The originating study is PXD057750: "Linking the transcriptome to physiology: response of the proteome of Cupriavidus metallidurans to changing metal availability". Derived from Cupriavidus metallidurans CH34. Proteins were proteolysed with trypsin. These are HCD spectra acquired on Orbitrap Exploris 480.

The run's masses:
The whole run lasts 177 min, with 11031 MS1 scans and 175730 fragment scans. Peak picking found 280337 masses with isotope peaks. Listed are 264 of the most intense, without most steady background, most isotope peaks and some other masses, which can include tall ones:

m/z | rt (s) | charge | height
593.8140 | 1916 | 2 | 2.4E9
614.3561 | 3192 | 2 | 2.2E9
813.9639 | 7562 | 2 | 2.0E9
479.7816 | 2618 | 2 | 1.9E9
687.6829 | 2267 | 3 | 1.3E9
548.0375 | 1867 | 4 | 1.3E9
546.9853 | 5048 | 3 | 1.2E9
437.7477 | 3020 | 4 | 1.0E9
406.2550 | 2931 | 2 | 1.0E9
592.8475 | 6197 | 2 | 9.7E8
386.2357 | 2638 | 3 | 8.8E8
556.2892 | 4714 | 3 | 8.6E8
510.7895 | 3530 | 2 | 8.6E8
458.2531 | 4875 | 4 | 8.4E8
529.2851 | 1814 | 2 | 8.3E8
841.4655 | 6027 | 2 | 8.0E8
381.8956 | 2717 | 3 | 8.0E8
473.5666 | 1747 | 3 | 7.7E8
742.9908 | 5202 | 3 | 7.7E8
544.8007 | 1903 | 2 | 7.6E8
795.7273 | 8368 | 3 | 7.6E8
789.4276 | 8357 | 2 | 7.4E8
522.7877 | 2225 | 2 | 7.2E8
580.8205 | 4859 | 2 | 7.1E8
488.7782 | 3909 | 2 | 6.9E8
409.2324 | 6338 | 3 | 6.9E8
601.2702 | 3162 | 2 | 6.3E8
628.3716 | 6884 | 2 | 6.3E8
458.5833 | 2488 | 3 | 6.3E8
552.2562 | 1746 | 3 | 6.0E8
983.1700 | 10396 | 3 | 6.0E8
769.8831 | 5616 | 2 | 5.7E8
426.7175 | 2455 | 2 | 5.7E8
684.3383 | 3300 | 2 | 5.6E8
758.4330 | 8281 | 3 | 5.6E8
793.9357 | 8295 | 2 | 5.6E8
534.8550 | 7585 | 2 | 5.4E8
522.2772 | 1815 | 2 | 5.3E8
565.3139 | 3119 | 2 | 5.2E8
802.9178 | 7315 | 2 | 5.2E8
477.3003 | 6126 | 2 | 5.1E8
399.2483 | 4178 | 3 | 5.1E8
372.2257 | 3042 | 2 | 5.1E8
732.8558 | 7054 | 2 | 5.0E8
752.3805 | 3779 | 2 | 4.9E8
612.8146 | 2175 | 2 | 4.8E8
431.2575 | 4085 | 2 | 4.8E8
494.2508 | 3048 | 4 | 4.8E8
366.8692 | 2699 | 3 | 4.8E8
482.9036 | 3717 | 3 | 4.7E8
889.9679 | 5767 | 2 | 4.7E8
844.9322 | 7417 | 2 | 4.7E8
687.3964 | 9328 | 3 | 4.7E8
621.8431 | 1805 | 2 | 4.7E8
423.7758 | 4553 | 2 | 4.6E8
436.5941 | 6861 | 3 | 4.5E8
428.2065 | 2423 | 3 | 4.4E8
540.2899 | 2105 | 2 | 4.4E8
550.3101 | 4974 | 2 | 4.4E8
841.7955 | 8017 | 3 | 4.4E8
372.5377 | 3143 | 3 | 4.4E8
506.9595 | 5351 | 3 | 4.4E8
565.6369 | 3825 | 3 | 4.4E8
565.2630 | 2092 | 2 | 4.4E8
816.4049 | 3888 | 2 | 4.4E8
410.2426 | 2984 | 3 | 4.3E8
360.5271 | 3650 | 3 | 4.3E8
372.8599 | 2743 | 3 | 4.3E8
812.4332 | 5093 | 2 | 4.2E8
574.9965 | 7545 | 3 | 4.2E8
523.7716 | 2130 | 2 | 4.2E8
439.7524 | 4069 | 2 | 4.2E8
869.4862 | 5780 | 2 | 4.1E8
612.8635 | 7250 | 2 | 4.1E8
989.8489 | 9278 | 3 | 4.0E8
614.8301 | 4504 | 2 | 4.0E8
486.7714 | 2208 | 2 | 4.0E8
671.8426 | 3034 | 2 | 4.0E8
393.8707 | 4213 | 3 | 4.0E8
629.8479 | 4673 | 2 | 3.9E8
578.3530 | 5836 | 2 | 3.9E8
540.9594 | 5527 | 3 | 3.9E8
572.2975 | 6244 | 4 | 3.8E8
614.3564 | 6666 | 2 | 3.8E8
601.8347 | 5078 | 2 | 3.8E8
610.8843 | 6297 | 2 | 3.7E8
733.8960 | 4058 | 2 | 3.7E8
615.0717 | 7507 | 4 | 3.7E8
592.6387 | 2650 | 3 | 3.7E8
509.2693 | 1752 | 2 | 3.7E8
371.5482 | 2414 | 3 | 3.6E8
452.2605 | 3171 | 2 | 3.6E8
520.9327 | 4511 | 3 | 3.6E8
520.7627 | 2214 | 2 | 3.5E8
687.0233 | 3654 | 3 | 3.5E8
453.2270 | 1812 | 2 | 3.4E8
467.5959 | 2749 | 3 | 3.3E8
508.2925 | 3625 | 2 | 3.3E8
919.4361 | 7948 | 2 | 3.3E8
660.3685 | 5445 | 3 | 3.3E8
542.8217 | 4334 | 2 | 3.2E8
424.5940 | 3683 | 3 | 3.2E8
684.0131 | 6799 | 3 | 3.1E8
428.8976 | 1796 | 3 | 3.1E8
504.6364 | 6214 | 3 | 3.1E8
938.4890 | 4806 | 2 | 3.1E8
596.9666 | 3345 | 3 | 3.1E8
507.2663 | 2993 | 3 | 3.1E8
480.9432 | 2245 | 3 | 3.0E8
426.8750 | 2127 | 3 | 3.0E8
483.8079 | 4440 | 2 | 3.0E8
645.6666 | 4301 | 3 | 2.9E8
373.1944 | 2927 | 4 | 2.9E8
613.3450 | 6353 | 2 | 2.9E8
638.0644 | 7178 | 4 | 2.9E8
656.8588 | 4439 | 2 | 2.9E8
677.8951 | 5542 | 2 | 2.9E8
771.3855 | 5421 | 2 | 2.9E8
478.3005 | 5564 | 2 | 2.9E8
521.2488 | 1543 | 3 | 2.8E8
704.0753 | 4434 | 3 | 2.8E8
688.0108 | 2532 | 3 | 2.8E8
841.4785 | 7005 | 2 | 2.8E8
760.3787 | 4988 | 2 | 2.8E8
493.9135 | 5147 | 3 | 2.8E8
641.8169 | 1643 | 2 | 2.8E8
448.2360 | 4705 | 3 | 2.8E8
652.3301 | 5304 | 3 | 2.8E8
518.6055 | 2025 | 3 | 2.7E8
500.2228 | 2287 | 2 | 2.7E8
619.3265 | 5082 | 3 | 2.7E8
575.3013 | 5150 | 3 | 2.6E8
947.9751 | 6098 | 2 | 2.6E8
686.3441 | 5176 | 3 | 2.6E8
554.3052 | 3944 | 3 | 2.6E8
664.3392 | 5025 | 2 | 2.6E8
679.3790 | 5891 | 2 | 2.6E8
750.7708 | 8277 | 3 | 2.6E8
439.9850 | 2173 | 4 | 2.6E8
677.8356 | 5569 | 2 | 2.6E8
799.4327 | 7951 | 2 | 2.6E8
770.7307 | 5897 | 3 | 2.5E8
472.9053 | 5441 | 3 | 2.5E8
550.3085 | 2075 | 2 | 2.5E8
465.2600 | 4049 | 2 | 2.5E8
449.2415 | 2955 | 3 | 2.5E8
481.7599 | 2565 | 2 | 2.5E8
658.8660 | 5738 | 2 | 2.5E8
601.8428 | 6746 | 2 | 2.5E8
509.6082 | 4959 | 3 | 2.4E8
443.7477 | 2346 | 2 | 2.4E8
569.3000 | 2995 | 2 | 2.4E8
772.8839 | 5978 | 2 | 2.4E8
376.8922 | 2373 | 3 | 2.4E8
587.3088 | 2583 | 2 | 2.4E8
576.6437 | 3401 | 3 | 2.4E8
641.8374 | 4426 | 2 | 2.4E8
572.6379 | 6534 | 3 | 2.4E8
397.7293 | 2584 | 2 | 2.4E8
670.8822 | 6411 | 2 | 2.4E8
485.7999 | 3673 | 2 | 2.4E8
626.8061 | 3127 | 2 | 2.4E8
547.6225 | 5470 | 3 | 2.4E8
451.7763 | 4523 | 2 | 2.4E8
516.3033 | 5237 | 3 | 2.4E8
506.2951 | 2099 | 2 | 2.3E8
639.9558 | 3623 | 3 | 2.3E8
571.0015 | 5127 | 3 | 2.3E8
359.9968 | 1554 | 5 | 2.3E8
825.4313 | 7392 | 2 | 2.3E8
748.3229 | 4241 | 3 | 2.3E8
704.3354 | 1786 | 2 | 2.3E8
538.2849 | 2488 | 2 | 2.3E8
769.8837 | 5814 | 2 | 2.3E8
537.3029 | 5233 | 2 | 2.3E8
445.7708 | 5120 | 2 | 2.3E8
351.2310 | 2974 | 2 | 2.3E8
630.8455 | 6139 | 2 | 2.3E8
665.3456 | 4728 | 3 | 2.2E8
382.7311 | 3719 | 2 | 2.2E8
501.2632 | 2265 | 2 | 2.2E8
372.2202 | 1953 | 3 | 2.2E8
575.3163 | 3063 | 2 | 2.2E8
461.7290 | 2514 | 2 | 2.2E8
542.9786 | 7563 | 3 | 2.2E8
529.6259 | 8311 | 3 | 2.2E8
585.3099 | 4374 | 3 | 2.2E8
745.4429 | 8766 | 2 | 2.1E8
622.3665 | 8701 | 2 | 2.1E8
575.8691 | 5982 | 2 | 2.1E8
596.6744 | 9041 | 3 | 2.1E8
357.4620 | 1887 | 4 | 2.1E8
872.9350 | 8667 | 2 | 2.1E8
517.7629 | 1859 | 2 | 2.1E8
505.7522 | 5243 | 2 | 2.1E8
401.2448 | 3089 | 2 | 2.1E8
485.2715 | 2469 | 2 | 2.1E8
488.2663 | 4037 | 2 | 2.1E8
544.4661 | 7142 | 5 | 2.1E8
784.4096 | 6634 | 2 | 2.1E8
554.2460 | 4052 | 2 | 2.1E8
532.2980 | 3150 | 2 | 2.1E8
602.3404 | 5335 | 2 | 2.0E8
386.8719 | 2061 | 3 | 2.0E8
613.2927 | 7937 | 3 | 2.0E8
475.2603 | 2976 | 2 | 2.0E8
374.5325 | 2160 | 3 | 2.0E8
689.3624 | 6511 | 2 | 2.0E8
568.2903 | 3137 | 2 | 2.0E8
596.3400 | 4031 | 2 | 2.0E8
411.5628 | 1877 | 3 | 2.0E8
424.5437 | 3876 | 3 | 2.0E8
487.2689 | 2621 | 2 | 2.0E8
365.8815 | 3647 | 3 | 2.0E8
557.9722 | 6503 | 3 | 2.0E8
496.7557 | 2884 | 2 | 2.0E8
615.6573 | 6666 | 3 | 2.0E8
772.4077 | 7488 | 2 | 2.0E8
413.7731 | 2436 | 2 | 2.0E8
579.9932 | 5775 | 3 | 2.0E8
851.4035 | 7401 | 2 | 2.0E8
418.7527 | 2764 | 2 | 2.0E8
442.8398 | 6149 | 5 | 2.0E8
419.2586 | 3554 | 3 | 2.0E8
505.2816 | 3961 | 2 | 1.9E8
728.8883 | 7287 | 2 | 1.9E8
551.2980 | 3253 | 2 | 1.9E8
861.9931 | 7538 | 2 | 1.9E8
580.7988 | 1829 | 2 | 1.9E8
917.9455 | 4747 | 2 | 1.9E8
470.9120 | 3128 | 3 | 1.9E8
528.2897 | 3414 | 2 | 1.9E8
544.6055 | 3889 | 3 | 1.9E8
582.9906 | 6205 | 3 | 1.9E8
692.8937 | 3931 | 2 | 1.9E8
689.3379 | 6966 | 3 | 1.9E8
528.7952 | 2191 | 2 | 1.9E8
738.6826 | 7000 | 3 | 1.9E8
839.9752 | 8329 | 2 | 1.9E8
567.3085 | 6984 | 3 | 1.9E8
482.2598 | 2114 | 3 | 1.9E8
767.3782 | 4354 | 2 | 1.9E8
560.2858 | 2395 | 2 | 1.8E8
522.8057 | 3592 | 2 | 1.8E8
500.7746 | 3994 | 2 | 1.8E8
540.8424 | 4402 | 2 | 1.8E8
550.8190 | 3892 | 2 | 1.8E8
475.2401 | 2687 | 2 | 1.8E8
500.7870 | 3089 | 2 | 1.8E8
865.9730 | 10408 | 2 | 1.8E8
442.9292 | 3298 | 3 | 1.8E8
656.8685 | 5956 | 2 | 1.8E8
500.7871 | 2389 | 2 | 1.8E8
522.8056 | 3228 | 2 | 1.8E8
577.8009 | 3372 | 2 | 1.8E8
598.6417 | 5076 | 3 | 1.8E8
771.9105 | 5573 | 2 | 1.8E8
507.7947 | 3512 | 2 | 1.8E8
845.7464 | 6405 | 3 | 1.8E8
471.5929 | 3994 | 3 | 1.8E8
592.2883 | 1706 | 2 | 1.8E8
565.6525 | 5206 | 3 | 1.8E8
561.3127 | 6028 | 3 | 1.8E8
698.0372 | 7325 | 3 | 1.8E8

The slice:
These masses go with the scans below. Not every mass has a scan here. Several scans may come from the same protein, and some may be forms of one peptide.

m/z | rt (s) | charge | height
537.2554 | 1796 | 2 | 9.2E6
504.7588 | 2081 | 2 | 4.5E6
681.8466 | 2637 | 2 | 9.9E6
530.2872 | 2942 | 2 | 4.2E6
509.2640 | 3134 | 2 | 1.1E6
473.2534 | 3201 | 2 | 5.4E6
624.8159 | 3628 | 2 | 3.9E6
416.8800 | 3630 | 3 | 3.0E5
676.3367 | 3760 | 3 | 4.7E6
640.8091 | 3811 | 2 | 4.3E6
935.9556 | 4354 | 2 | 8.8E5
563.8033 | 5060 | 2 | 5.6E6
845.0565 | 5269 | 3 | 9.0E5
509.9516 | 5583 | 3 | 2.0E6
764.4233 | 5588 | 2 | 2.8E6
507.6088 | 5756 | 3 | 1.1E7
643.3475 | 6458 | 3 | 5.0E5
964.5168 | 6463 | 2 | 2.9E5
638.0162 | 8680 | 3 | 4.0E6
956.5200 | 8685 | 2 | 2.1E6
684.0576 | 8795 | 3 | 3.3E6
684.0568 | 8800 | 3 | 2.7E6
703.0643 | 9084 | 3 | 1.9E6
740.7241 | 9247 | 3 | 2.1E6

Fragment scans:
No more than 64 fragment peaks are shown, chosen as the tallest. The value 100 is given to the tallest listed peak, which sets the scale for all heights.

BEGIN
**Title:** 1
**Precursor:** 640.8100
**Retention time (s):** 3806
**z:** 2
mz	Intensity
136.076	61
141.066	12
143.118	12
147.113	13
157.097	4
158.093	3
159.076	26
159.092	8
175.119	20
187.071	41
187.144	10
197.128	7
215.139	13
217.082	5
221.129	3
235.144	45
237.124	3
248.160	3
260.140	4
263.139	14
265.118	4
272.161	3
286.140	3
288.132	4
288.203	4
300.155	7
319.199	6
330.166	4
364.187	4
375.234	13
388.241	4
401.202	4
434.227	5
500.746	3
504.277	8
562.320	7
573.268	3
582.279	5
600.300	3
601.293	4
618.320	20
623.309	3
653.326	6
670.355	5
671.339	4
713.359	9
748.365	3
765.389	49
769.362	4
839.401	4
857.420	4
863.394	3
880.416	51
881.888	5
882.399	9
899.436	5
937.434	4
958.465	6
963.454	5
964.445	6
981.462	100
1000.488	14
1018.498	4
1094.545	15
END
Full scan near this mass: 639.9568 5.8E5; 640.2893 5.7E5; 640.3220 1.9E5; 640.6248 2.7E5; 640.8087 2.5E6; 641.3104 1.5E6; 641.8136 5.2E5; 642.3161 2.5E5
Interpreted peaks: {"y(1) +R": 175.119, "y(2) +L": 288.203, "y(3) +S": 375.234, "y(4) +E": 504.277, "y(5) +N": 618.320, "y(6) +F": 765.389, "y(7) +D": 880.416, "y(8) +T": 981.462, "y(9) +I": 1094.545, "b(2) +GE": 187.071, "b(3) +I": 300.155, "b(4) +T": 401.202, "y(1)-17": 158.093, "y(5)-17": 601.293, "y(6)-17": 748.365, "y(7)-17": 863.394, "y(8)-18": 963.454, "a(2)": 159.076, "a(3)": 272.161, "internal IT-28": 187.144, "internal IT-18": 197.128, "internal IT": 215.139, "internal TD": 217.082, "internal ITD": 330.166}
Putative peptide: GEITDFNESLR
How sure: confident, 99%
From: Phosphoserine phosphatase (serB, Q1LNM5)

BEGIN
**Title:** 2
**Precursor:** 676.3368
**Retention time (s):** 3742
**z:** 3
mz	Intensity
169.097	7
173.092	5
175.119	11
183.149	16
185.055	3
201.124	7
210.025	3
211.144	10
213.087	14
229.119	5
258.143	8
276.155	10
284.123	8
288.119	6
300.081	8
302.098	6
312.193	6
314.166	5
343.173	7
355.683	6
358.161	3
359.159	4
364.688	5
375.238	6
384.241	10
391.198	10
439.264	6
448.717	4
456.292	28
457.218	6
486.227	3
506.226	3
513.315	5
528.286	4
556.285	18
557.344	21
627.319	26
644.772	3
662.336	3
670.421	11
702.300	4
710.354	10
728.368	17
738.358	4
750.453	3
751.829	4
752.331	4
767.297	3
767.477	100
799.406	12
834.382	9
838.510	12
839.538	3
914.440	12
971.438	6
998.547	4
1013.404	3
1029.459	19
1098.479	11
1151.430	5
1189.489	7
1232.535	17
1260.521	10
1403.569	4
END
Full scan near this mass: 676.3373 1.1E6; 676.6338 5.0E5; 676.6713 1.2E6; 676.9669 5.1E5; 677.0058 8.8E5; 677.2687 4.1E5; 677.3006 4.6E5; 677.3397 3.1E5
Interpreted peaks: {"y(1) +R": 175.119, "y(4) +PAL": 456.292, "y(5) +T": 557.344, "y(6) +L": 670.421, "y(7) +P": 767.477, "y(7)(2+)": 384.241, "y(8) +A": 838.510, "y(9) +C(cam)": 998.547, "b(3) +RAD": 343.173, "b(4) +N": 457.218, "b(5) +V": 556.285, "b(6) +A": 627.319, "b(6)(2+)": 314.166, "b(7) +T": 728.368, "b(7)(2+)": 364.688, "b(8) +A": 799.406, "b(9) +D": 914.440, "b(10) +D": 1029.459, "b(11) +C(cam)": 1189.489, "b(12) +A": 1260.521, "y(4)-17": 439.264, "y(7)-17": 750.453, "y(7)-18(2+)": 375.238, "b(7)-18": 710.354, "b(7)-18(2+)": 355.683, "b(8)-18(2+)": 391.198, "b(9)-18(2+)": 448.717, "b(10)-18(2+)": 506.226, "a(5)": 528.286, "a(12)": 1232.535, "internal AT": 173.092, "internal PL-28": 183.149, "internal PL": 211.144, "internal TAD": 288.119, "internal ADD": 302.098, "internal PLT": 312.193, "internal ATAD": 359.159}
Putative peptide: RADNVATADDC(cam)APLTPALR
How sure: confident, 99%
From: Phosphoserine phosphatase (serB, Q1LNM5)
Likely also present: APDLEVDGEMHGDSALDEK (3+, m/z 676.63): b(2) 169.097, y(2) 276.155, b(3) 284.123, y(6) 662.336, y(8) 834.382, y(9) 971.438, y(13) 1403.569

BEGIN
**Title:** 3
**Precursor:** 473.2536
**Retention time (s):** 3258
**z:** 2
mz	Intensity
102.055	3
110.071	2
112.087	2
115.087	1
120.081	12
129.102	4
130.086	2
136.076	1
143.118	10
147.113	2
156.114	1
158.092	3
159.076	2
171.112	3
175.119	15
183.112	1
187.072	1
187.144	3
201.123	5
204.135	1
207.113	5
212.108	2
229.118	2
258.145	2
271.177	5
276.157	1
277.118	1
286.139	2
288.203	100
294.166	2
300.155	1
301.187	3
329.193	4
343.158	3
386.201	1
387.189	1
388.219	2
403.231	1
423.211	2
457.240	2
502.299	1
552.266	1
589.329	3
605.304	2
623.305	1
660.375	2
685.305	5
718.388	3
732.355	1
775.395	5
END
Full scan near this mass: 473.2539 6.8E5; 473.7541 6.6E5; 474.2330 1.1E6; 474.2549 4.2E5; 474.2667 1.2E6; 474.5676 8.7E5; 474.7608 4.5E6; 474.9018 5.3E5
Interpreted peaks: {"y(1) +R": 175.119, "y(3) +LD": 403.231, "y(4) +V": 502.299, "y(5) +S": 589.329, "y(6) +A": 660.375, "y(7) +D": 775.395, "b(2) +GL": 171.112, "b(3) +D": 286.139, "y(1)-17": 158.092, "y(3)-17": 386.201, "a(2)": 143.118, "a(3)": 258.145, "imm(R-17)": 112.087}
Putative peptide: GLDASVLDR
How sure: fairly confident, 90%
Lower-ranked matches: GLDASVDLR [doubtful, 5%]
From: Phosphoserine phosphatase (serB, Q1LNM5)
Likely also present: RHEFDLAFEEK (3+, m/z 474.23): y(1) 147.113, y(2) 276.157, b(2) 294.166, b(3) 423.211, y(4) 552.266, y(5) 623.305, b(5) 685.305

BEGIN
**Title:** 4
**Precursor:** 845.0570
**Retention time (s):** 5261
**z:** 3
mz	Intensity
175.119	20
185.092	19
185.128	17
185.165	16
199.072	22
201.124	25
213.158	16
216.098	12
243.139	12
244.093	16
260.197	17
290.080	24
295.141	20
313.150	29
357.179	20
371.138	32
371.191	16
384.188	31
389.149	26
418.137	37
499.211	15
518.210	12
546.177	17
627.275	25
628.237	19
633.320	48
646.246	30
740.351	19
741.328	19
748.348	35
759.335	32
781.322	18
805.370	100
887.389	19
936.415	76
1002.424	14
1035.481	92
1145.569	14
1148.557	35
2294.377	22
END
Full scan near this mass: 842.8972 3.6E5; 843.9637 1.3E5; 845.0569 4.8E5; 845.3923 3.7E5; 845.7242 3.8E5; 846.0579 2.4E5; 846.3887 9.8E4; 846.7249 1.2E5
Interpreted peaks: {"y(2) +LK": 260.197, "y(6)": 633.320, "y(7) +D": 748.348, "y(8) +G": 805.370, "y(9) +M": 936.415, "y(10) +V": 1035.481, "y(11) +I": 1148.557, "b(3) +EVC(cam)": 389.149, "b(5) +EQ": 646.246, "b(6) +I": 759.335, "b(8) +GA": 887.389, "b(9) +D": 1002.424, "b(3)-18": 371.138, "b(5)-18": 628.237, "b(6)-18": 741.328, "a(2)": 201.124, "internal PS": 185.092, "internal AI": 185.128, "internal IV-28": 185.165, "internal IV": 213.158, "internal SQ": 216.098, "internal GAD": 244.093, "internal C(cam)E": 290.080, "internal PSQ-18": 295.141, "internal PSQ": 313.150, "internal IGAD": 357.179, "internal EQI": 371.191, "internal PSQA": 384.188, "internal C(cam)EQ": 418.137}
Putative peptide: EVC(cam)EQIGADPSQAIVMGDGSNDLK
How sure: confident, 99%
From: Phosphoserine phosphatase (serB, Q1LNM5)

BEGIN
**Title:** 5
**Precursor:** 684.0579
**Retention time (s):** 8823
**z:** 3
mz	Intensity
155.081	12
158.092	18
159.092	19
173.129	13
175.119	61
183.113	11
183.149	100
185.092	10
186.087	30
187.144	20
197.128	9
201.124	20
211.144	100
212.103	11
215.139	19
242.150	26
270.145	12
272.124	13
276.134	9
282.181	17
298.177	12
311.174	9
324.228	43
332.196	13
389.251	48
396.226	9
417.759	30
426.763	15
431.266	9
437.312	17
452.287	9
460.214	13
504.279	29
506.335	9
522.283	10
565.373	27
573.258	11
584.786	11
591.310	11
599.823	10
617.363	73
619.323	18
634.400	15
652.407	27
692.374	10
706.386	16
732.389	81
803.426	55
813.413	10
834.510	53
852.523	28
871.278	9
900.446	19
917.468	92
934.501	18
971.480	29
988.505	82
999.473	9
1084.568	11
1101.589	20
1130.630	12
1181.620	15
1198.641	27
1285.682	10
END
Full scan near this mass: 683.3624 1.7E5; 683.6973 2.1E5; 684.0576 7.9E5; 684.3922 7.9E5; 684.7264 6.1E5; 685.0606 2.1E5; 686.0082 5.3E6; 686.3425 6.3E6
Interpreted peaks: {"y(1) +R": 175.119, "y(3) +TL": 389.251, "y(4) +D": 504.279, "y(5) +L": 617.363, "y(6) +D": 732.389, "y(7) +A": 803.426, "y(8) +N": 917.468, "y(9) +A": 988.505, "y(10) +L": 1101.589, "y(11) +P": 1198.641, "y(11)(2+)": 599.823, "y(12) +S": 1285.682, "b(2) +PL": 211.144, "b(3) +I": 324.228, "b(4) +L": 437.312, "b(5) +Q": 565.373, "b(6) +S": 652.407, "b(8) +LS": 852.523, "y(1)-17": 158.092, "y(8)-17": 900.446, "y(9)-17": 971.480, "y(10)-17": 1084.568, "y(11)-17": 1181.620, "y(11)-17(2+)": 591.310, "b(8)-18": 834.510, "a(2)": 183.149, "internal SL-28": 173.129, "internal SL-18": 183.113, "internal SP": 185.092, "internal AN": 186.087, "internal TL-28": 187.144, "internal TL-18": 197.128, "internal SL": 201.124, "internal TL": 215.139, "internal LQ": 242.150, "internal PLA": 282.181, "internal LSP": 298.177, "internal PLAN": 396.226}
Putative peptide: PLILQSLSPLANADLDTLR
How sure: confident, 99%
From: Phosphoserine phosphatase (serB, Q1LNM5)

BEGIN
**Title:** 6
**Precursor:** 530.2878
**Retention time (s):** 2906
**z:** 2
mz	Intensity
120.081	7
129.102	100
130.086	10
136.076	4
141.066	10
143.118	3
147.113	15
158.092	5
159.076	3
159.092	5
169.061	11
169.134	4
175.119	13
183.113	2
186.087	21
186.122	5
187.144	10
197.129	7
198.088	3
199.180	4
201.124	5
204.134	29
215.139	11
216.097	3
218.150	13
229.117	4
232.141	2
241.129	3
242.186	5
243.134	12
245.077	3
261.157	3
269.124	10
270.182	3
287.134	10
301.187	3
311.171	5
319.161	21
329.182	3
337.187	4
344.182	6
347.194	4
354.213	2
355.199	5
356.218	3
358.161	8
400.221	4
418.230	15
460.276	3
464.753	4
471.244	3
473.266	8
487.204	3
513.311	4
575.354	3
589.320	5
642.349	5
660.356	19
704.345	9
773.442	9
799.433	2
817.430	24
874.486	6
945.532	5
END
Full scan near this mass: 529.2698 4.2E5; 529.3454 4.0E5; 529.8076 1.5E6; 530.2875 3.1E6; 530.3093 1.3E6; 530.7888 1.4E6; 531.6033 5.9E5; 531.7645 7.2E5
Interpreted peaks: {"y(1) +K": 147.113, "y(2) +G": 204.134, "y(3) +D": 319.161, "y(4) +V": 418.230, "y(6) +EI": 660.356, "y(7) +L": 773.442, "y(8) +T": 874.486, "b(2) +AN": 186.087, "b(3) +T": 287.134, "b(4) +L": 400.221, "b(6) +EI": 642.349, "y(1)-18": 129.102, "y(1)-17": 130.086, "y(2)-18": 186.122, "b(2)-17": 169.061, "b(3)-18": 269.124, "a(2)": 158.092, "internal NTL-18": 311.171, "internal NTL": 329.182, "internal TLE": 344.182, "internal LEI": 356.218}
Putative peptide: ANTLEIVDGK
How sure: confident, 99%
From: Phosphoserine phosphatase (serB, Q1LNM5)

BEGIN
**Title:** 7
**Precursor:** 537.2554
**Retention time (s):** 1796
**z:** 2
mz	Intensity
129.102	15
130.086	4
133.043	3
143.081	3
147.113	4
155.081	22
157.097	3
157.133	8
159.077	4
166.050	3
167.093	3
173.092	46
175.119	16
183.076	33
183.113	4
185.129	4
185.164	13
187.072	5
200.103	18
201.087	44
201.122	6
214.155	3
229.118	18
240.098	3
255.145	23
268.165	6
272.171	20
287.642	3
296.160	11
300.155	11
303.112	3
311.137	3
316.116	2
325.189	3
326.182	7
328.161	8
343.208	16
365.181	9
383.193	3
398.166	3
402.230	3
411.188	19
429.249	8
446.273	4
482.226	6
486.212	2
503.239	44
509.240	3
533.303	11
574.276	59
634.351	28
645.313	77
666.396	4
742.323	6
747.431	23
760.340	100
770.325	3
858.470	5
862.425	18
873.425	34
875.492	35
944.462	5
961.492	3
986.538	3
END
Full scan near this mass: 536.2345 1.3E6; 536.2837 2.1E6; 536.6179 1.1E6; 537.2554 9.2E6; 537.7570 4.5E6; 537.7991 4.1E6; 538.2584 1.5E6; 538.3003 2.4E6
Interpreted peaks: {"y(1) +R": 175.119, "y(2) +P": 272.171, "y(3) +A": 343.208, "y(4) +C(cam)": 503.239, "y(5) +A": 574.276, "y(5)(2+)": 287.642, "y(6) +A": 645.313, "y(7) +D": 760.340, "y(8) +L": 873.425, "y(9) +A": 944.462, "b(2) +EA": 201.087, "y(2)-17": 255.145, "y(3)-17": 326.182, "y(4)-17": 486.212, "y(7)-18": 742.323, "b(2)-18": 183.076, "b(3)-18": 296.160, "b(4)-18": 411.188, "b(5)-18": 482.226, "a(2)": 173.092, "internal AA": 143.081, "internal AL-28": 157.133, "internal DA-28": 159.077, "internal AL": 185.129, "internal DA": 187.072, "internal LD-28": 201.122, "internal LD": 229.118, "internal ALD": 300.155, "internal AAC(cam)": 303.112, "imm(C(cam))": 133.043}
Putative peptide: EALDAAC(cam)APR
How sure: confident, 99%
From: Phosphoserine phosphatase (serB, Q1LNM5)
Likely also present: AQQLTSSAIR (2+, m/z 537.80): b(2) 200.103, b(3) 328.161, y(4) 446.273, y(5) 533.303, y(6) 634.351, y(7) 747.431, y(8) 875.492

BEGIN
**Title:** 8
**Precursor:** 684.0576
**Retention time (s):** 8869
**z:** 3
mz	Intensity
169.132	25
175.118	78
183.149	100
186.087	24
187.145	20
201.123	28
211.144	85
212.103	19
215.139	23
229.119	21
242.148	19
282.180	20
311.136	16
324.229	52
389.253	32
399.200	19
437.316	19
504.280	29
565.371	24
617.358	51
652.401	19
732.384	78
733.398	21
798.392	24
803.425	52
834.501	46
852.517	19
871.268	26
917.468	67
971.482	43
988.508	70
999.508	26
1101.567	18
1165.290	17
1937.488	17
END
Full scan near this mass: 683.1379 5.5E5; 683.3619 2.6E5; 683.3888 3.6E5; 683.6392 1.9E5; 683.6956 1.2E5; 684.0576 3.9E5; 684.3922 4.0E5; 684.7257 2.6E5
The same precursor as scan 5. Recurring here: that scan's y(1), y(3), y(4), y(5), y(6), y(7), y(8) and y(9).
Interpreted peaks: {"y(1) +R": 175.118, "y(3) +TL": 389.253, "y(4) +D": 504.280, "y(5) +L": 617.358, "y(6) +D": 732.384, "y(7) +A": 803.425, "y(8) +N": 917.468, "y(9) +A": 988.508, "b(2) +PL": 211.144, "b(3) +I": 324.229, "b(4) +L": 437.316, "b(5) +Q": 565.371, "b(6) +S": 652.401, "b(8) +LS": 852.517, "y(9)-17": 971.482, "b(8)-18": 834.501, "a(2)": 183.149, "internal AN": 186.087, "internal TL-28": 187.145, "internal SL": 201.123, "internal TL": 215.139, "internal DL": 229.119, "internal LQ": 242.148, "internal PLA": 282.180}
Putative peptide: PLILQSLSPLANADLDTLR
How sure: confident, 99%
From: Phosphoserine phosphatase (serB, Q1LNM5)

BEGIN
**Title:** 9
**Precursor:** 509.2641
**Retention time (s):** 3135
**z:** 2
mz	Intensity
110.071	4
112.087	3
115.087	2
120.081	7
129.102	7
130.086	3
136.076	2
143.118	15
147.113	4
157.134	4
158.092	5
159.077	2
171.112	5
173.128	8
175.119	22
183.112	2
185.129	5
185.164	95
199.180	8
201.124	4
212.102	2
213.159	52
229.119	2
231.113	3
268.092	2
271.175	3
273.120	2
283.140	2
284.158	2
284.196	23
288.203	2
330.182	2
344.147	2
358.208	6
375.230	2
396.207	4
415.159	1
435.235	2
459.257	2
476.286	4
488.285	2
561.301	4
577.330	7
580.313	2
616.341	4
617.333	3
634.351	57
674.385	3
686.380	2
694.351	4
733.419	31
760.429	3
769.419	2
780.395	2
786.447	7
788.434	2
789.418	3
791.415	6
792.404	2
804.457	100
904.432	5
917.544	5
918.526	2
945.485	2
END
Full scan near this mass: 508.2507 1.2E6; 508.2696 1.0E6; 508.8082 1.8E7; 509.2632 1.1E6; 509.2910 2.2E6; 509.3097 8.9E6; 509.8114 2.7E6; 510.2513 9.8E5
Interpreted peaks: {"y(1) +R": 175.119, "y(5)": 561.301, "y(6) +L": 674.385, "y(7) +D": 789.418, "y(8) +D": 904.432, "b(2) +ID": 229.119, "b(3) +D": 344.147, "y(1)-17": 158.092, "a(2)": 201.124, "imm(R-17)": 112.087}
Putative peptide: IDDLLDASR
How sure: fairly confident, 90%
From: Channel-forming protein, conjugal transfer protein (traG, Q5NV49)
Likely also present: VIAVGTTSLR (2+, m/z 508.81): b(2) 213.159, b(3) 284.196, y(2) 288.203, y(4) 476.286, y(5) 577.330, y(6) 634.351, y(7) 733.419, y(8) 804.457, y(9) 917.544

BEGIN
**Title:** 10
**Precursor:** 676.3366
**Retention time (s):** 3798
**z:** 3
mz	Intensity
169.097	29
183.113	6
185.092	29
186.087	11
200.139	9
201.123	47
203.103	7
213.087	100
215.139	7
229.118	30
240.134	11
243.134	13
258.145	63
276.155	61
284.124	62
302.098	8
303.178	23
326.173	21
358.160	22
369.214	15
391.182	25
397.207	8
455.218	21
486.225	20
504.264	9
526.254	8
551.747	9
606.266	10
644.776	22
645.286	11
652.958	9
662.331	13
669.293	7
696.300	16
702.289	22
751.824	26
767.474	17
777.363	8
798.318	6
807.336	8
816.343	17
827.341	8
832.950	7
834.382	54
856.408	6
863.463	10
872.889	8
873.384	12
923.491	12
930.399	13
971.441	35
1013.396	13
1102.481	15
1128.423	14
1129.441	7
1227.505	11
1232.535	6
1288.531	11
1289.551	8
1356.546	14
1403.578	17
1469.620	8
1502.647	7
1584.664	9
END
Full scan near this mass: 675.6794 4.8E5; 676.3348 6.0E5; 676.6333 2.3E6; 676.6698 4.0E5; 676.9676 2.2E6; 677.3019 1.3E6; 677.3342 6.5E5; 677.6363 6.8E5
Interpreted peaks: {"y(7)": 767.474, "b(15)-18(2+)": 777.363}
Putative peptide: RADNVATADDC(cam)APLTPALR
How sure: tentative, 60%
Lower-ranked matches: another sequence or form [tentative, 40%]
From: Phosphoserine phosphatase (serB, Q1LNM5), if the peptide is right
Likely also present: APDLEVDGEMHGDSALDEK (3+, m/z 676.63): b(2) 169.097, y(2) 276.155, b(3) 284.124, y(3) 391.182, b(4) 397.207, y(4) 504.264, b(5) 526.254, y(6) 662.331, y(8) 834.382, y(9) 971.441, y(10) 1102.481, y(13) 1403.578, y(14) 1502.647

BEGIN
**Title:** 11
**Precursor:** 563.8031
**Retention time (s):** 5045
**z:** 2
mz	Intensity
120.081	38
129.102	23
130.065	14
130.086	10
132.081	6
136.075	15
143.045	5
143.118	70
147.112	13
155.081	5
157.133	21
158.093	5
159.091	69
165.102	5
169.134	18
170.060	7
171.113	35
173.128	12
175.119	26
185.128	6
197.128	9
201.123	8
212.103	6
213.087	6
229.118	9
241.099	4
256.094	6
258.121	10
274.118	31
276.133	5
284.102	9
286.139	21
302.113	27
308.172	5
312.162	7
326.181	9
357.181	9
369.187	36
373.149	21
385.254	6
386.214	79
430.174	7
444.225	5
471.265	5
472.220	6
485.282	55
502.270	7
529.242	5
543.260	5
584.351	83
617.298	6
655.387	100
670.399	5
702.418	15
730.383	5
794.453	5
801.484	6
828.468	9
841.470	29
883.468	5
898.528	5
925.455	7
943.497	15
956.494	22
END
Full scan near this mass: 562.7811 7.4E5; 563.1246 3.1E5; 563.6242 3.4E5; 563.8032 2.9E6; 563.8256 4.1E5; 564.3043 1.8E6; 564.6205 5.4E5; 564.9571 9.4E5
Interpreted peaks: {"y(1) +R": 175.119, "y(4) +PGG": 386.214, "y(5) +V": 485.282, "y(6) +V": 584.351, "y(7) +A": 655.387, "y(8) +W": 841.470, "y(9) +D": 956.494, "b(2) +GI": 171.113, "b(3) +D": 286.139, "b(4) +W": 472.220, "b(5) +A": 543.260, "y(1)-17": 158.093, "y(4)-17": 369.187, "a(2)": 143.118, "a(4)": 444.225, "internal PG": 155.081, "internal VP-28": 169.134, "internal VP": 197.128, "internal ID-28": 201.123, "internal PGG": 212.103, "internal ID": 229.118, "internal WA": 258.121, "internal DW-28": 274.118, "internal DW": 302.113, "internal DWA": 373.149, "imm(W)": 159.091}
Putative peptide: GIDWAVVPGGR
How sure: confident, 99%
From: Phosphoserine phosphatase (serB, Q1LNM5)
Likely also present: AIDGTWVPIR (2+, m/z 564.31): b(2) 185.128, y(3) 385.254, y(5) 670.399, y(7) 828.468, y(8) 943.497

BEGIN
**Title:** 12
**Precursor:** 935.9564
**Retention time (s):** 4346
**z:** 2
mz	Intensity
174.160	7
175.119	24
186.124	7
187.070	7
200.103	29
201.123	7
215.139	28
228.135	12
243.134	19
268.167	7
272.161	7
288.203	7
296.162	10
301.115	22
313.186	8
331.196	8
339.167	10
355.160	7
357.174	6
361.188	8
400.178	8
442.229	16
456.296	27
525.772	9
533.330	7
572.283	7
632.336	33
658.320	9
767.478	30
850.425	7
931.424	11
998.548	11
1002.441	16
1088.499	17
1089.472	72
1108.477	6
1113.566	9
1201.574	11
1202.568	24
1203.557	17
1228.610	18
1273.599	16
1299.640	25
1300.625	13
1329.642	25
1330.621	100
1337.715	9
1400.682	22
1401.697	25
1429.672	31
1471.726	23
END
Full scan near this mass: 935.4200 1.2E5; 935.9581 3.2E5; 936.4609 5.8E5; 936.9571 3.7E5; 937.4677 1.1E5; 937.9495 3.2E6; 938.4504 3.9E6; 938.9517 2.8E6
Against scan 2, the neutral mass is about 156.09 Da lighter. Shared peaks include scan 2's y(1), y(4), y(7) and y(9).
Interpreted peaks: {"y(1) +R": 175.119, "y(2) +L": 288.203, "y(4) +PA": 456.296, "y(7) +PLT": 767.478, "y(9) +C(cam)A": 998.548, "y(10) +D": 1113.566, "y(11) +D": 1228.610, "y(12) +A": 1299.640, "y(13) +T": 1400.682, "y(14) +A": 1471.726, "b(2) +AD": 187.070, "b(3) +N": 301.115, "b(4) +V": 400.178, "internal VAT": 272.161, "y(13) isotope": 1401.697}
Putative peptide: ADNVATADDC(cam)APLTPALR
How sure: confident, 99%
From: Phosphoserine phosphatase (serB, Q1LNM5)

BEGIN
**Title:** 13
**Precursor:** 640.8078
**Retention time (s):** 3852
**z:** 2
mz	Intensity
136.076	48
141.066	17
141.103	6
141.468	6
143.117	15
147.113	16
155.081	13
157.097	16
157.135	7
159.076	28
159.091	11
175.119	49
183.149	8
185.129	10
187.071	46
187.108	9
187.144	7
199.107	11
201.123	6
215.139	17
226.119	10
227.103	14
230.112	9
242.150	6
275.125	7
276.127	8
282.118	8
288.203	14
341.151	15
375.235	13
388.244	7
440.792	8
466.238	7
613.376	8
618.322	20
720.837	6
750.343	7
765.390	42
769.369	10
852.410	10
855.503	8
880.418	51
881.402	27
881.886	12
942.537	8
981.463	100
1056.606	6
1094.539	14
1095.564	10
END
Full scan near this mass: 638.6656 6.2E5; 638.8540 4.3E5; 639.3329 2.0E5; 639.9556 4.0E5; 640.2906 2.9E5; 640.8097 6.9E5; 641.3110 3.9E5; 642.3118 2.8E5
The same precursor as scan 1. The peaks in common include that scan's y(1), y(2), y(3), y(5), y(6), y(7), y(8) and y(9).
Interpreted peaks: {"y(1) +R": 175.119, "y(2) +L": 288.203, "y(3) +S": 375.235, "y(5) +NE": 618.322, "y(6) +F": 765.390, "y(7) +D": 880.418, "y(8) +T": 981.463, "y(9) +I": 1094.539, "b(2) +GE": 187.071, "a(2)": 159.076, "internal IT-28": 187.144, "internal SL": 201.123, "internal IT": 215.139}
Putative peptide: GEITDFNESLR
How sure: confident, 99%
From: Phosphoserine phosphatase (serB, Q1LNM5)

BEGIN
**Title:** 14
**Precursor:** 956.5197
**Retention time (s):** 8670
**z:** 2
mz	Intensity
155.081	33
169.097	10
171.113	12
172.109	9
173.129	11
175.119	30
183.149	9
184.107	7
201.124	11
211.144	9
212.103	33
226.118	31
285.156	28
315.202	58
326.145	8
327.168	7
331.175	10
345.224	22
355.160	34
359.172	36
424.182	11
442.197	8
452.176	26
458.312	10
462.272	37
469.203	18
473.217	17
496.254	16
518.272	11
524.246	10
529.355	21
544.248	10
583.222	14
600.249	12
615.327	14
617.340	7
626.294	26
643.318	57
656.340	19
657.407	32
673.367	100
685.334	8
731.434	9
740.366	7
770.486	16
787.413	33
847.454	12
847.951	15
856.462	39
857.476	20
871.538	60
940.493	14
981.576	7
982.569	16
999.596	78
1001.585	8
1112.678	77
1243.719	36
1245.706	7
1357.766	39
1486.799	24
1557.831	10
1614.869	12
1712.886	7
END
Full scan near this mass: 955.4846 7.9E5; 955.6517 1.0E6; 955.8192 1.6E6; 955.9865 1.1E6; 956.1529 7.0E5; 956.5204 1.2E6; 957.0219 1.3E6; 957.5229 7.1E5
Interpreted peaks: {"y(1) +R": 175.119, "y(3) +GL": 345.224, "y(4) +L": 458.312, "y(6) +QA": 657.407, "y(7) +I": 770.486, "y(8) +T": 871.538, "y(9) +Q": 999.596, "y(10) +L": 1112.678, "y(11) +M": 1243.719, "y(12) +N": 1357.766, "y(13) +E": 1486.799, "y(14) +A": 1557.831, "y(15) +G": 1614.869, "y(16)(2+) +P": 856.462, "b(2) +LS": 201.124, "y(9)-18": 981.576, "y(9)-17": 982.569, "y(16)-18(2+)": 847.454, "y(16)-17(2+)": 847.951, "a(2)": 173.129, "internal PG": 155.081, "internal LG": 171.113, "internal PGA": 226.118, "internal PGAE": 355.160, "internal NML": 359.172, "internal PGAEN": 469.203, "internal PGAENM": 600.249}
Putative peptide: LSPGAENMLQTIQALGLR
How sure: confident, 99%
From: Phosphoserine phosphatase (serB, Q1LNM5)

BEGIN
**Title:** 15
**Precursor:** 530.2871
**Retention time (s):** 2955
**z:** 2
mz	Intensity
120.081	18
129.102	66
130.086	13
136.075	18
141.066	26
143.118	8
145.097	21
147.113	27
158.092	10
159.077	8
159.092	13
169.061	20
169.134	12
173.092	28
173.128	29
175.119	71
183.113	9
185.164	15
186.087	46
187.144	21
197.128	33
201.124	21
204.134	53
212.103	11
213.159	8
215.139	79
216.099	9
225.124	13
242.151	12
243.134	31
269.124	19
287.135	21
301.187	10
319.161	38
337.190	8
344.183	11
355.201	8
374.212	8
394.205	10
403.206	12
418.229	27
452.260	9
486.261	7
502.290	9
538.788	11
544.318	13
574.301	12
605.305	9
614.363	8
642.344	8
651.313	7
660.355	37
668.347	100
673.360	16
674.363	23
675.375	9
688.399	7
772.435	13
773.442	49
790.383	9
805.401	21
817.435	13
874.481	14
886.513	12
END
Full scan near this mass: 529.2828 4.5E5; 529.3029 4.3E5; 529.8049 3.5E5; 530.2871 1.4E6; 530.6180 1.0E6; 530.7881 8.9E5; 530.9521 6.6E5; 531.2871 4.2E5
The same precursor as scan 6. Recurring here: that scan's b(6), y(1), y(2), y(3), y(4), y(6), y(7) and y(8).
Interpreted peaks: {"y(1) +K": 147.113, "y(2) +G": 204.134, "y(3) +D": 319.161, "y(4) +V": 418.229, "y(6) +EI": 660.355, "y(7) +L": 773.442, "y(8) +T": 874.481, "b(2) +AN": 186.087, "b(3) +T": 287.135, "b(6) +LEI": 642.344, "y(1)-18": 129.102, "y(1)-17": 130.086, "y(9)-17(2+)": 486.261, "b(2)-17": 169.061, "b(3)-18": 269.124, "a(2)": 158.092, "internal TLE": 344.183}
Putative peptide: ANTLEIVDGK
How sure: confident, 99%
From: Phosphoserine phosphatase (serB, Q1LNM5)
Likely also present: TAIVEGLAQR (2+, m/z 529.30): b(2) 173.092, y(1) 175.119, y(3) 374.212, y(5) 544.318, y(6) 673.360, y(7) 772.435

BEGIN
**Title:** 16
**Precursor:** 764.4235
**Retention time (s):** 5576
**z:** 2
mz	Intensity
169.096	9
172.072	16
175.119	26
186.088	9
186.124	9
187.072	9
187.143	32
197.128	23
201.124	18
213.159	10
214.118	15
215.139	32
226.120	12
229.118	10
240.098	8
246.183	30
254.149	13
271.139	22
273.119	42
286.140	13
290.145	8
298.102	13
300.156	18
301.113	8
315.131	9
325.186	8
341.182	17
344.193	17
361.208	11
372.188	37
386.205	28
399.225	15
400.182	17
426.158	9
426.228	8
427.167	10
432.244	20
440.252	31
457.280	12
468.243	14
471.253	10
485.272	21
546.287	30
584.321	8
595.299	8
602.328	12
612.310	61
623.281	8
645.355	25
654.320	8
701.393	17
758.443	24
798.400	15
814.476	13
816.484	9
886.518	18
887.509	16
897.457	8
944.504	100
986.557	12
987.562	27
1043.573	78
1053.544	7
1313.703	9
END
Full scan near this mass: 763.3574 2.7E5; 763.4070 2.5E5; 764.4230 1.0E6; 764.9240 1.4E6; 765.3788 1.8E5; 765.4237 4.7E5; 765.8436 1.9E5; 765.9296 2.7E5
Interpreted peaks: {"y(2) +VK": 246.183, "y(3) +D": 361.208, "y(4) +A": 432.244, "y(5) +N": 546.287, "y(6) +V": 645.355, "y(7) +I": 758.443, "y(9) +GE": 944.504, "y(10) +V": 1043.573, "y(13) +GNV": 1313.703, "b(2) +LT": 215.139, "b(4) +GN": 386.205, "b(5) +V": 485.272, "b(2)-18": 197.128, "b(3)-18": 254.149, "b(5)-17": 468.243, "a(2)": 187.143, "a(5)": 457.280, "internal GN": 172.072, "internal NA": 186.088, "internal NV-28": 186.124, "internal GE": 187.072, "internal IV": 213.159, "internal NV": 214.118, "internal GNV": 271.139, "internal TGN": 273.119, "internal VGE": 286.140, "internal GEI": 300.156, "internal NAD": 301.113, "internal TGNV": 372.188, "internal VGEI": 399.225, "internal VNAD": 400.182}
Putative peptide: LTGNVVGEIVNADVK
How sure: confident, 99%
From: Phosphoserine phosphatase (serB, Q1LNM5)

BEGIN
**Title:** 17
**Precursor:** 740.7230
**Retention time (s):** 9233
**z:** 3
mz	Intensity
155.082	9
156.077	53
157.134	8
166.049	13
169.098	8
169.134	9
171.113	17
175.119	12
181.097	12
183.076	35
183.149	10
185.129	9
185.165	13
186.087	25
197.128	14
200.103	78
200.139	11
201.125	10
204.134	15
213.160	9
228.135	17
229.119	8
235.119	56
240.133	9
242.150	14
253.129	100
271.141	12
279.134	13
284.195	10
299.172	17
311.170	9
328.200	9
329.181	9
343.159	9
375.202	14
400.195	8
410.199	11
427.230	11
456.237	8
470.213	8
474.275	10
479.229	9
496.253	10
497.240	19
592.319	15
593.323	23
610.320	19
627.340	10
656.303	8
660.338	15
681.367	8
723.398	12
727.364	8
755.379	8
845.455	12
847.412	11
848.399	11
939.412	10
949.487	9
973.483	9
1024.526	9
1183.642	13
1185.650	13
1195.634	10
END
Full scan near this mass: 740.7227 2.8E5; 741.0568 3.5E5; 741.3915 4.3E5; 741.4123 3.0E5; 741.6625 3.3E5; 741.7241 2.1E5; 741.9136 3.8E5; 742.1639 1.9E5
Interpreted peaks: {"y(1) +H": 156.077, "y(2) +P": 253.129, "y(3) +F": 400.195, "b(2) +AQ": 200.103, "b(3) +A": 271.141, "y(2)-18": 235.119, "b(2)-17": 183.076, "b(20)-17(2+)": 1024.526, "internal GLL": 284.195, "internal ASVA": 329.181, "internal GLDG": 343.159, "internal NLF": 375.202, "internal AFNH": 470.213}
Putative peptide: AQASVAFNHVGLDGLLNLFPH
How sure: fairly confident, 90%
From: Phosphoserine phosphatase (serB, Q1LNM5)

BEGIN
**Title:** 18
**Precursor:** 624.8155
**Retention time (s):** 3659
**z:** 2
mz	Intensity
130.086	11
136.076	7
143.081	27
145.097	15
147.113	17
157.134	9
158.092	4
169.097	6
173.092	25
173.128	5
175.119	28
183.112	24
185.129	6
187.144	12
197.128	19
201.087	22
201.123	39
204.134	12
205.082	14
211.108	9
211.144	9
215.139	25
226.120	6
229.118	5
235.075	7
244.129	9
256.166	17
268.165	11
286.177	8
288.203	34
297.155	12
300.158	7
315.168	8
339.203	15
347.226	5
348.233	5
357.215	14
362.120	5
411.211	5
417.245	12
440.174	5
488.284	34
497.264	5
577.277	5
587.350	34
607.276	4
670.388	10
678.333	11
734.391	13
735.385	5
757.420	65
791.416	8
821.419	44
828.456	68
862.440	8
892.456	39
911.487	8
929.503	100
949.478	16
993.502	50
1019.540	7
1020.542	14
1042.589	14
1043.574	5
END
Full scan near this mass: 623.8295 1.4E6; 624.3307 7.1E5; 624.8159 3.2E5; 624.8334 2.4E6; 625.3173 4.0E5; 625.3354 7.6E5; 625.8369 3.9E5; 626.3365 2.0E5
Interpreted peaks: {"y(1) +R": 175.119, "y(5)": 577.277, "y(6) +T": 678.333, "y(7) +I": 791.416, "y(8) +A": 862.440, "y(9) +S": 949.478, "b(2) +AE": 201.087, "b(3) +V": 300.158, "y(1)-17": 158.092, "a(2)": 173.092}
Putative peptide: AEVSAITEAAMR
How sure: fairly confident, 90%
From: Phosphoserine phosphatase (serB, Q1LNM5)

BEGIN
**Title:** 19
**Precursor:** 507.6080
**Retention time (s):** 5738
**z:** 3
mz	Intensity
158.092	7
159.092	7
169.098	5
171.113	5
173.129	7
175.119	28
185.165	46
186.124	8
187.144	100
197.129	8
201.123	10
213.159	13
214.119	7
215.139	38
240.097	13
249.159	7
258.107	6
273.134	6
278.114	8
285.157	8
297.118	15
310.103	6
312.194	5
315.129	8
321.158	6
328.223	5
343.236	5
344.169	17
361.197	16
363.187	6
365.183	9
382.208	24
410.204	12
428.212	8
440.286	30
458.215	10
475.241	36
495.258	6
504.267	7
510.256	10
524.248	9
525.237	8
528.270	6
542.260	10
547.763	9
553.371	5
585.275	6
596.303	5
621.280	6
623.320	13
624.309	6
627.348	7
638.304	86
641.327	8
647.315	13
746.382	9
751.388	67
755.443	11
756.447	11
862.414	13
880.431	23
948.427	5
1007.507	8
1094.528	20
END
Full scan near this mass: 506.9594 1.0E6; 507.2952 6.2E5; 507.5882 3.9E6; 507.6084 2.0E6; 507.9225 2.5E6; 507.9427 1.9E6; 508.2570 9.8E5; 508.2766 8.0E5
Interpreted peaks: {"y(3) +TDK": 363.187, "y(4) +F": 510.256, "y(5) +H": 647.315, "y(6) +V": 746.382, "y(10)": 1094.528, "y(10)(2+)": 547.763, "b(2) +TL": 215.139, "b(3) +L": 328.223, "y(6)-17(2+)": 365.183, "b(2)-18": 197.129, "a(2)": 187.144}
Putative peptide: TLLVSGGFVHFTDK
How sure: confident, 99%
From: Phosphoserine phosphatase (serB, Q1LNM5)
Likely also present: EQGINVEIYNWR (3+, m/z 507.59): y(1) 175.119, b(2) 258.107, b(3) 315.129, y(2) 361.197, b(4) 428.212, y(3) 475.241, b(5) 542.260, y(4) 638.304, b(6) 641.327, y(5) 751.388, y(6) 880.431

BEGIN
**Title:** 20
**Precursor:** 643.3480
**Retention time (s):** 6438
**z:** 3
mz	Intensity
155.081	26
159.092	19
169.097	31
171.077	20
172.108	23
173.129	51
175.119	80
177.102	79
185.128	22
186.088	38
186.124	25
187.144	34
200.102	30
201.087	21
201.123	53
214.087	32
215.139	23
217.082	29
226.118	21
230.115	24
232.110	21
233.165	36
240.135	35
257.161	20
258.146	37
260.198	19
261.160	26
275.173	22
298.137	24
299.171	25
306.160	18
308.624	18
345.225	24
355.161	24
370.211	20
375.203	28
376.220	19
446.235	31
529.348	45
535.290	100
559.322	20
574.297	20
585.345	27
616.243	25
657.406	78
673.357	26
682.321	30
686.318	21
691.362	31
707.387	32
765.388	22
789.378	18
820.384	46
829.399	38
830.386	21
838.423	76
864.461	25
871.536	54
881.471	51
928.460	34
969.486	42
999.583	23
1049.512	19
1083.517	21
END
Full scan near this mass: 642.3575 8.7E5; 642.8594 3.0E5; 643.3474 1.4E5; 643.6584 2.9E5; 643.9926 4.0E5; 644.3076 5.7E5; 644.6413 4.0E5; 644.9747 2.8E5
Against scan 14, the neutral mass is about 16.00 Da heavier. The peaks in common include that scan's b(2), y(1), y(3), y(6), y(8) and y(9). Shifted by that mass, divided by the ion's charge: scan 14's y(16)(2+) to 864.461.
Interpreted peaks: {"y(1) +R": 175.119, "y(3) +GL": 345.225, "y(5) +AL": 529.348, "y(6) +Q": 657.406, "y(8) +TI": 871.536, "y(9) +Q": 999.583, "y(16)(2+)": 864.461, "b(2) +LS": 201.123, "a(2)": 173.129, "internal PGA": 226.118, "internal PGAE": 355.161, "internal QALG": 370.211, "internal PGAENM(ox)": 616.243}
Putative peptide: LSPGAENM(ox)LQTIQALGLR
How sure: fairly confident, 90%
From: Phosphoserine phosphatase (serB, Q1LNM5)

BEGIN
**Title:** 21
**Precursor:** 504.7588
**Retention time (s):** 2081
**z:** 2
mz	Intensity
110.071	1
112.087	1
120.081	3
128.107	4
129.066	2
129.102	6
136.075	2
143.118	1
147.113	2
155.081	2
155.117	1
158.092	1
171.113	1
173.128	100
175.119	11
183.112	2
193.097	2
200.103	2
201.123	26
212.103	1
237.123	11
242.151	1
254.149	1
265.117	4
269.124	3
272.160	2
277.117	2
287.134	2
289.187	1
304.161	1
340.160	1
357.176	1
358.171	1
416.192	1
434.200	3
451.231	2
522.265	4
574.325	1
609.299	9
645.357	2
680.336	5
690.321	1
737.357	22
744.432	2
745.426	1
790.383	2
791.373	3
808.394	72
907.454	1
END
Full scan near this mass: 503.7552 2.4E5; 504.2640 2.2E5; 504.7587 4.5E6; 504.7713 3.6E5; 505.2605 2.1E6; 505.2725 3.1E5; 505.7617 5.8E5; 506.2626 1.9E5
Interpreted peaks: {"y(1) +R": 175.119, "y(2) +E": 304.161, "y(3) +F": 451.231, "y(4) +A": 522.265, "y(5) +S": 609.299, "y(6) +A": 680.336, "y(7) +G": 737.357, "y(8) +A": 808.394, "y(9) +V": 907.454, "b(2) +TV": 201.123, "b(3) +A": 272.160, "y(1)-17": 158.092, "y(2)-17": 287.134, "y(3)-17": 434.200, "y(8)-18": 790.383, "y(8)-17": 791.373, "b(2)-18": 183.112, "b(3)-18": 254.149, "a(2)": 173.128, "internal AG": 129.066, "internal VA-28": 143.118, "internal VA": 171.113, "internal AGA": 200.103, "internal FE": 277.117, "imm(R-17)": 112.087, "imm(F)": 120.081}
Putative peptide: TVAGASAFER
How sure: confident, 99%
From: Phosphoserine phosphatase (serB, Q1LNM5)

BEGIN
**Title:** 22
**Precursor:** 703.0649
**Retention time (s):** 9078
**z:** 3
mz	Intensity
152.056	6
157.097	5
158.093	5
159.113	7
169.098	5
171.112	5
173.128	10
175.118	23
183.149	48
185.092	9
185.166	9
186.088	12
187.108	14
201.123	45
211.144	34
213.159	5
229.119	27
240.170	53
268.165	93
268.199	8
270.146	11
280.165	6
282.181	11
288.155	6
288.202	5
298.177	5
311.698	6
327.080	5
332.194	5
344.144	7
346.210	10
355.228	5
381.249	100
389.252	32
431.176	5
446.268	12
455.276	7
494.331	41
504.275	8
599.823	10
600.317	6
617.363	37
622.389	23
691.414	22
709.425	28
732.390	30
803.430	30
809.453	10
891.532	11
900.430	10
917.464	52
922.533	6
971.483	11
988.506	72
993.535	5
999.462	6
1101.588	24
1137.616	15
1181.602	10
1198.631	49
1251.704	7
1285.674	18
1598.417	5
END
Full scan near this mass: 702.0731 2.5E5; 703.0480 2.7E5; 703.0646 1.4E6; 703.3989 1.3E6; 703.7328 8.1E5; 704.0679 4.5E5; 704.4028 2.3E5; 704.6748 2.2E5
Relative to scan 5, this peptide measures about 57.02 Da heavier. Recurring here: scan 5's y(6), y(7), y(8), y(9), y(10), y(11), y(11)(2+) and y(12). Shifted by that mass: that scan's b(2) to 268.165, b(3) to 381.249, b(4) to 494.331, b(5) to 622.389, b(6) to 709.425.
Interpreted peaks: {"y(1) +R": 175.118, "y(2) +L": 288.202, "y(3) +T": 389.252, "y(4) +D": 504.275, "y(5) +L": 617.363, "y(6) +D": 732.390, "y(7) +A": 803.430, "y(8) +N": 917.464, "y(9) +A": 988.506, "y(10) +L": 1101.588, "y(11) +P": 1198.631, "y(11)(2+)": 599.823, "y(12) +S": 1285.674, "b(2) +(cam)-PL": 268.165, "b(3) +I": 381.249, "b(4) +L": 494.331, "b(5) +Q": 622.389, "b(6) +S": 709.425, "y(1)-17": 158.093, "y(8)-17": 900.430, "y(9)-17": 971.483, "y(11)-17": 1181.602, "b(6)-18": 691.414, "b(8)-18": 891.532, "a(2)": 240.170, "internal SP-28": 157.097, "internal SL-28": 173.128, "internal PL-28": 183.149, "internal SP": 185.092, "internal AN": 186.088, "internal SL": 201.123, "internal PL": 211.144, "internal DL": 229.119, "internal SLS-18": 270.146, "internal LSP-18": 280.165, "internal PLA": 282.181, "internal SLS": 288.155, "internal LSP": 298.177, "internal DLD": 344.144}
Putative peptide: (cam)-PLILQSLSPLANADLDTLR
How sure: leaning, 70%
Lower-ranked matches: another sequence or form [doubtful, 30%]
From: Phosphoserine phosphatase (serB, Q1LNM5), if the peptide is right

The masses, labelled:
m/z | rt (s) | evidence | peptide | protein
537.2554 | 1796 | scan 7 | EALDAAC(cam)APR | serB
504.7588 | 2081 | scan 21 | TVAGASAFER | serB
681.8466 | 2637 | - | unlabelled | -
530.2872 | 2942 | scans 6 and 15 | ANTLEIVDGK | serB
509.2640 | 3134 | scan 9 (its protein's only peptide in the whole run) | IDDLLDASR | traG (rests on one peptide)
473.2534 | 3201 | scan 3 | GLDASVLDR | serB
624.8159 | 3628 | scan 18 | AEVSAITEAAMR | serB
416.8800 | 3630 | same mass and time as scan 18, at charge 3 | AEVSAITEAAMR | serB
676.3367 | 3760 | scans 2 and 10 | RADNVATADDC(cam)APLTPALR | serB
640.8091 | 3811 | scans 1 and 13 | GEITDFNESLR | serB
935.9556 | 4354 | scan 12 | ADNVATADDC(cam)APLTPALR | serB
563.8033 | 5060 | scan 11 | GIDWAVVPGGR | serB
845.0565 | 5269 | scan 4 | EVC(cam)EQIGADPSQAIVMGDGSNDLK | serB
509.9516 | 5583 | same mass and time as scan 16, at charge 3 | LTGNVVGEIVNADVK | serB
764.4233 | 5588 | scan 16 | LTGNVVGEIVNADVK | serB
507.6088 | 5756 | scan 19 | TLLVSGGFVHFTDK | serB
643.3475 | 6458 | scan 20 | LSPGAENM(ox)LQTIQALGLR | serB
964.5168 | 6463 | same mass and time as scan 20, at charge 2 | LSPGAENM(ox)LQTIQALGLR | serB
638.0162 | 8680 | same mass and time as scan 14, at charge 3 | LSPGAENMLQTIQALGLR | serB
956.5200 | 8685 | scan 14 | LSPGAENMLQTIQALGLR | serB
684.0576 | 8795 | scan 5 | PLILQSLSPLANADLDTLR | serB
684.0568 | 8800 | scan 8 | PLILQSLSPLANADLDTLR | serB
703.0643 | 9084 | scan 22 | (cam)-PLILQSLSPLANADLDTLR (uncertain) | serB, if the peptide is right
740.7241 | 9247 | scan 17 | AQASVAFNHVGLDGLLNLFPH | serB

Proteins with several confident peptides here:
- Scans 1, 2, 3, 4, 5, 6, 7, 8, 11, 12, 13, 14, 15, 16, 17, 18, 19, 20 and 21: 15 peptides of Phosphoserine phosphatase (serB, Q1LNM5). These scans cover residues 2-70, 103-125, 133-141, 149-180, 192-216, 222-245 and 264-284 of its 284 residues. Scans 10 and 22 may belong here too.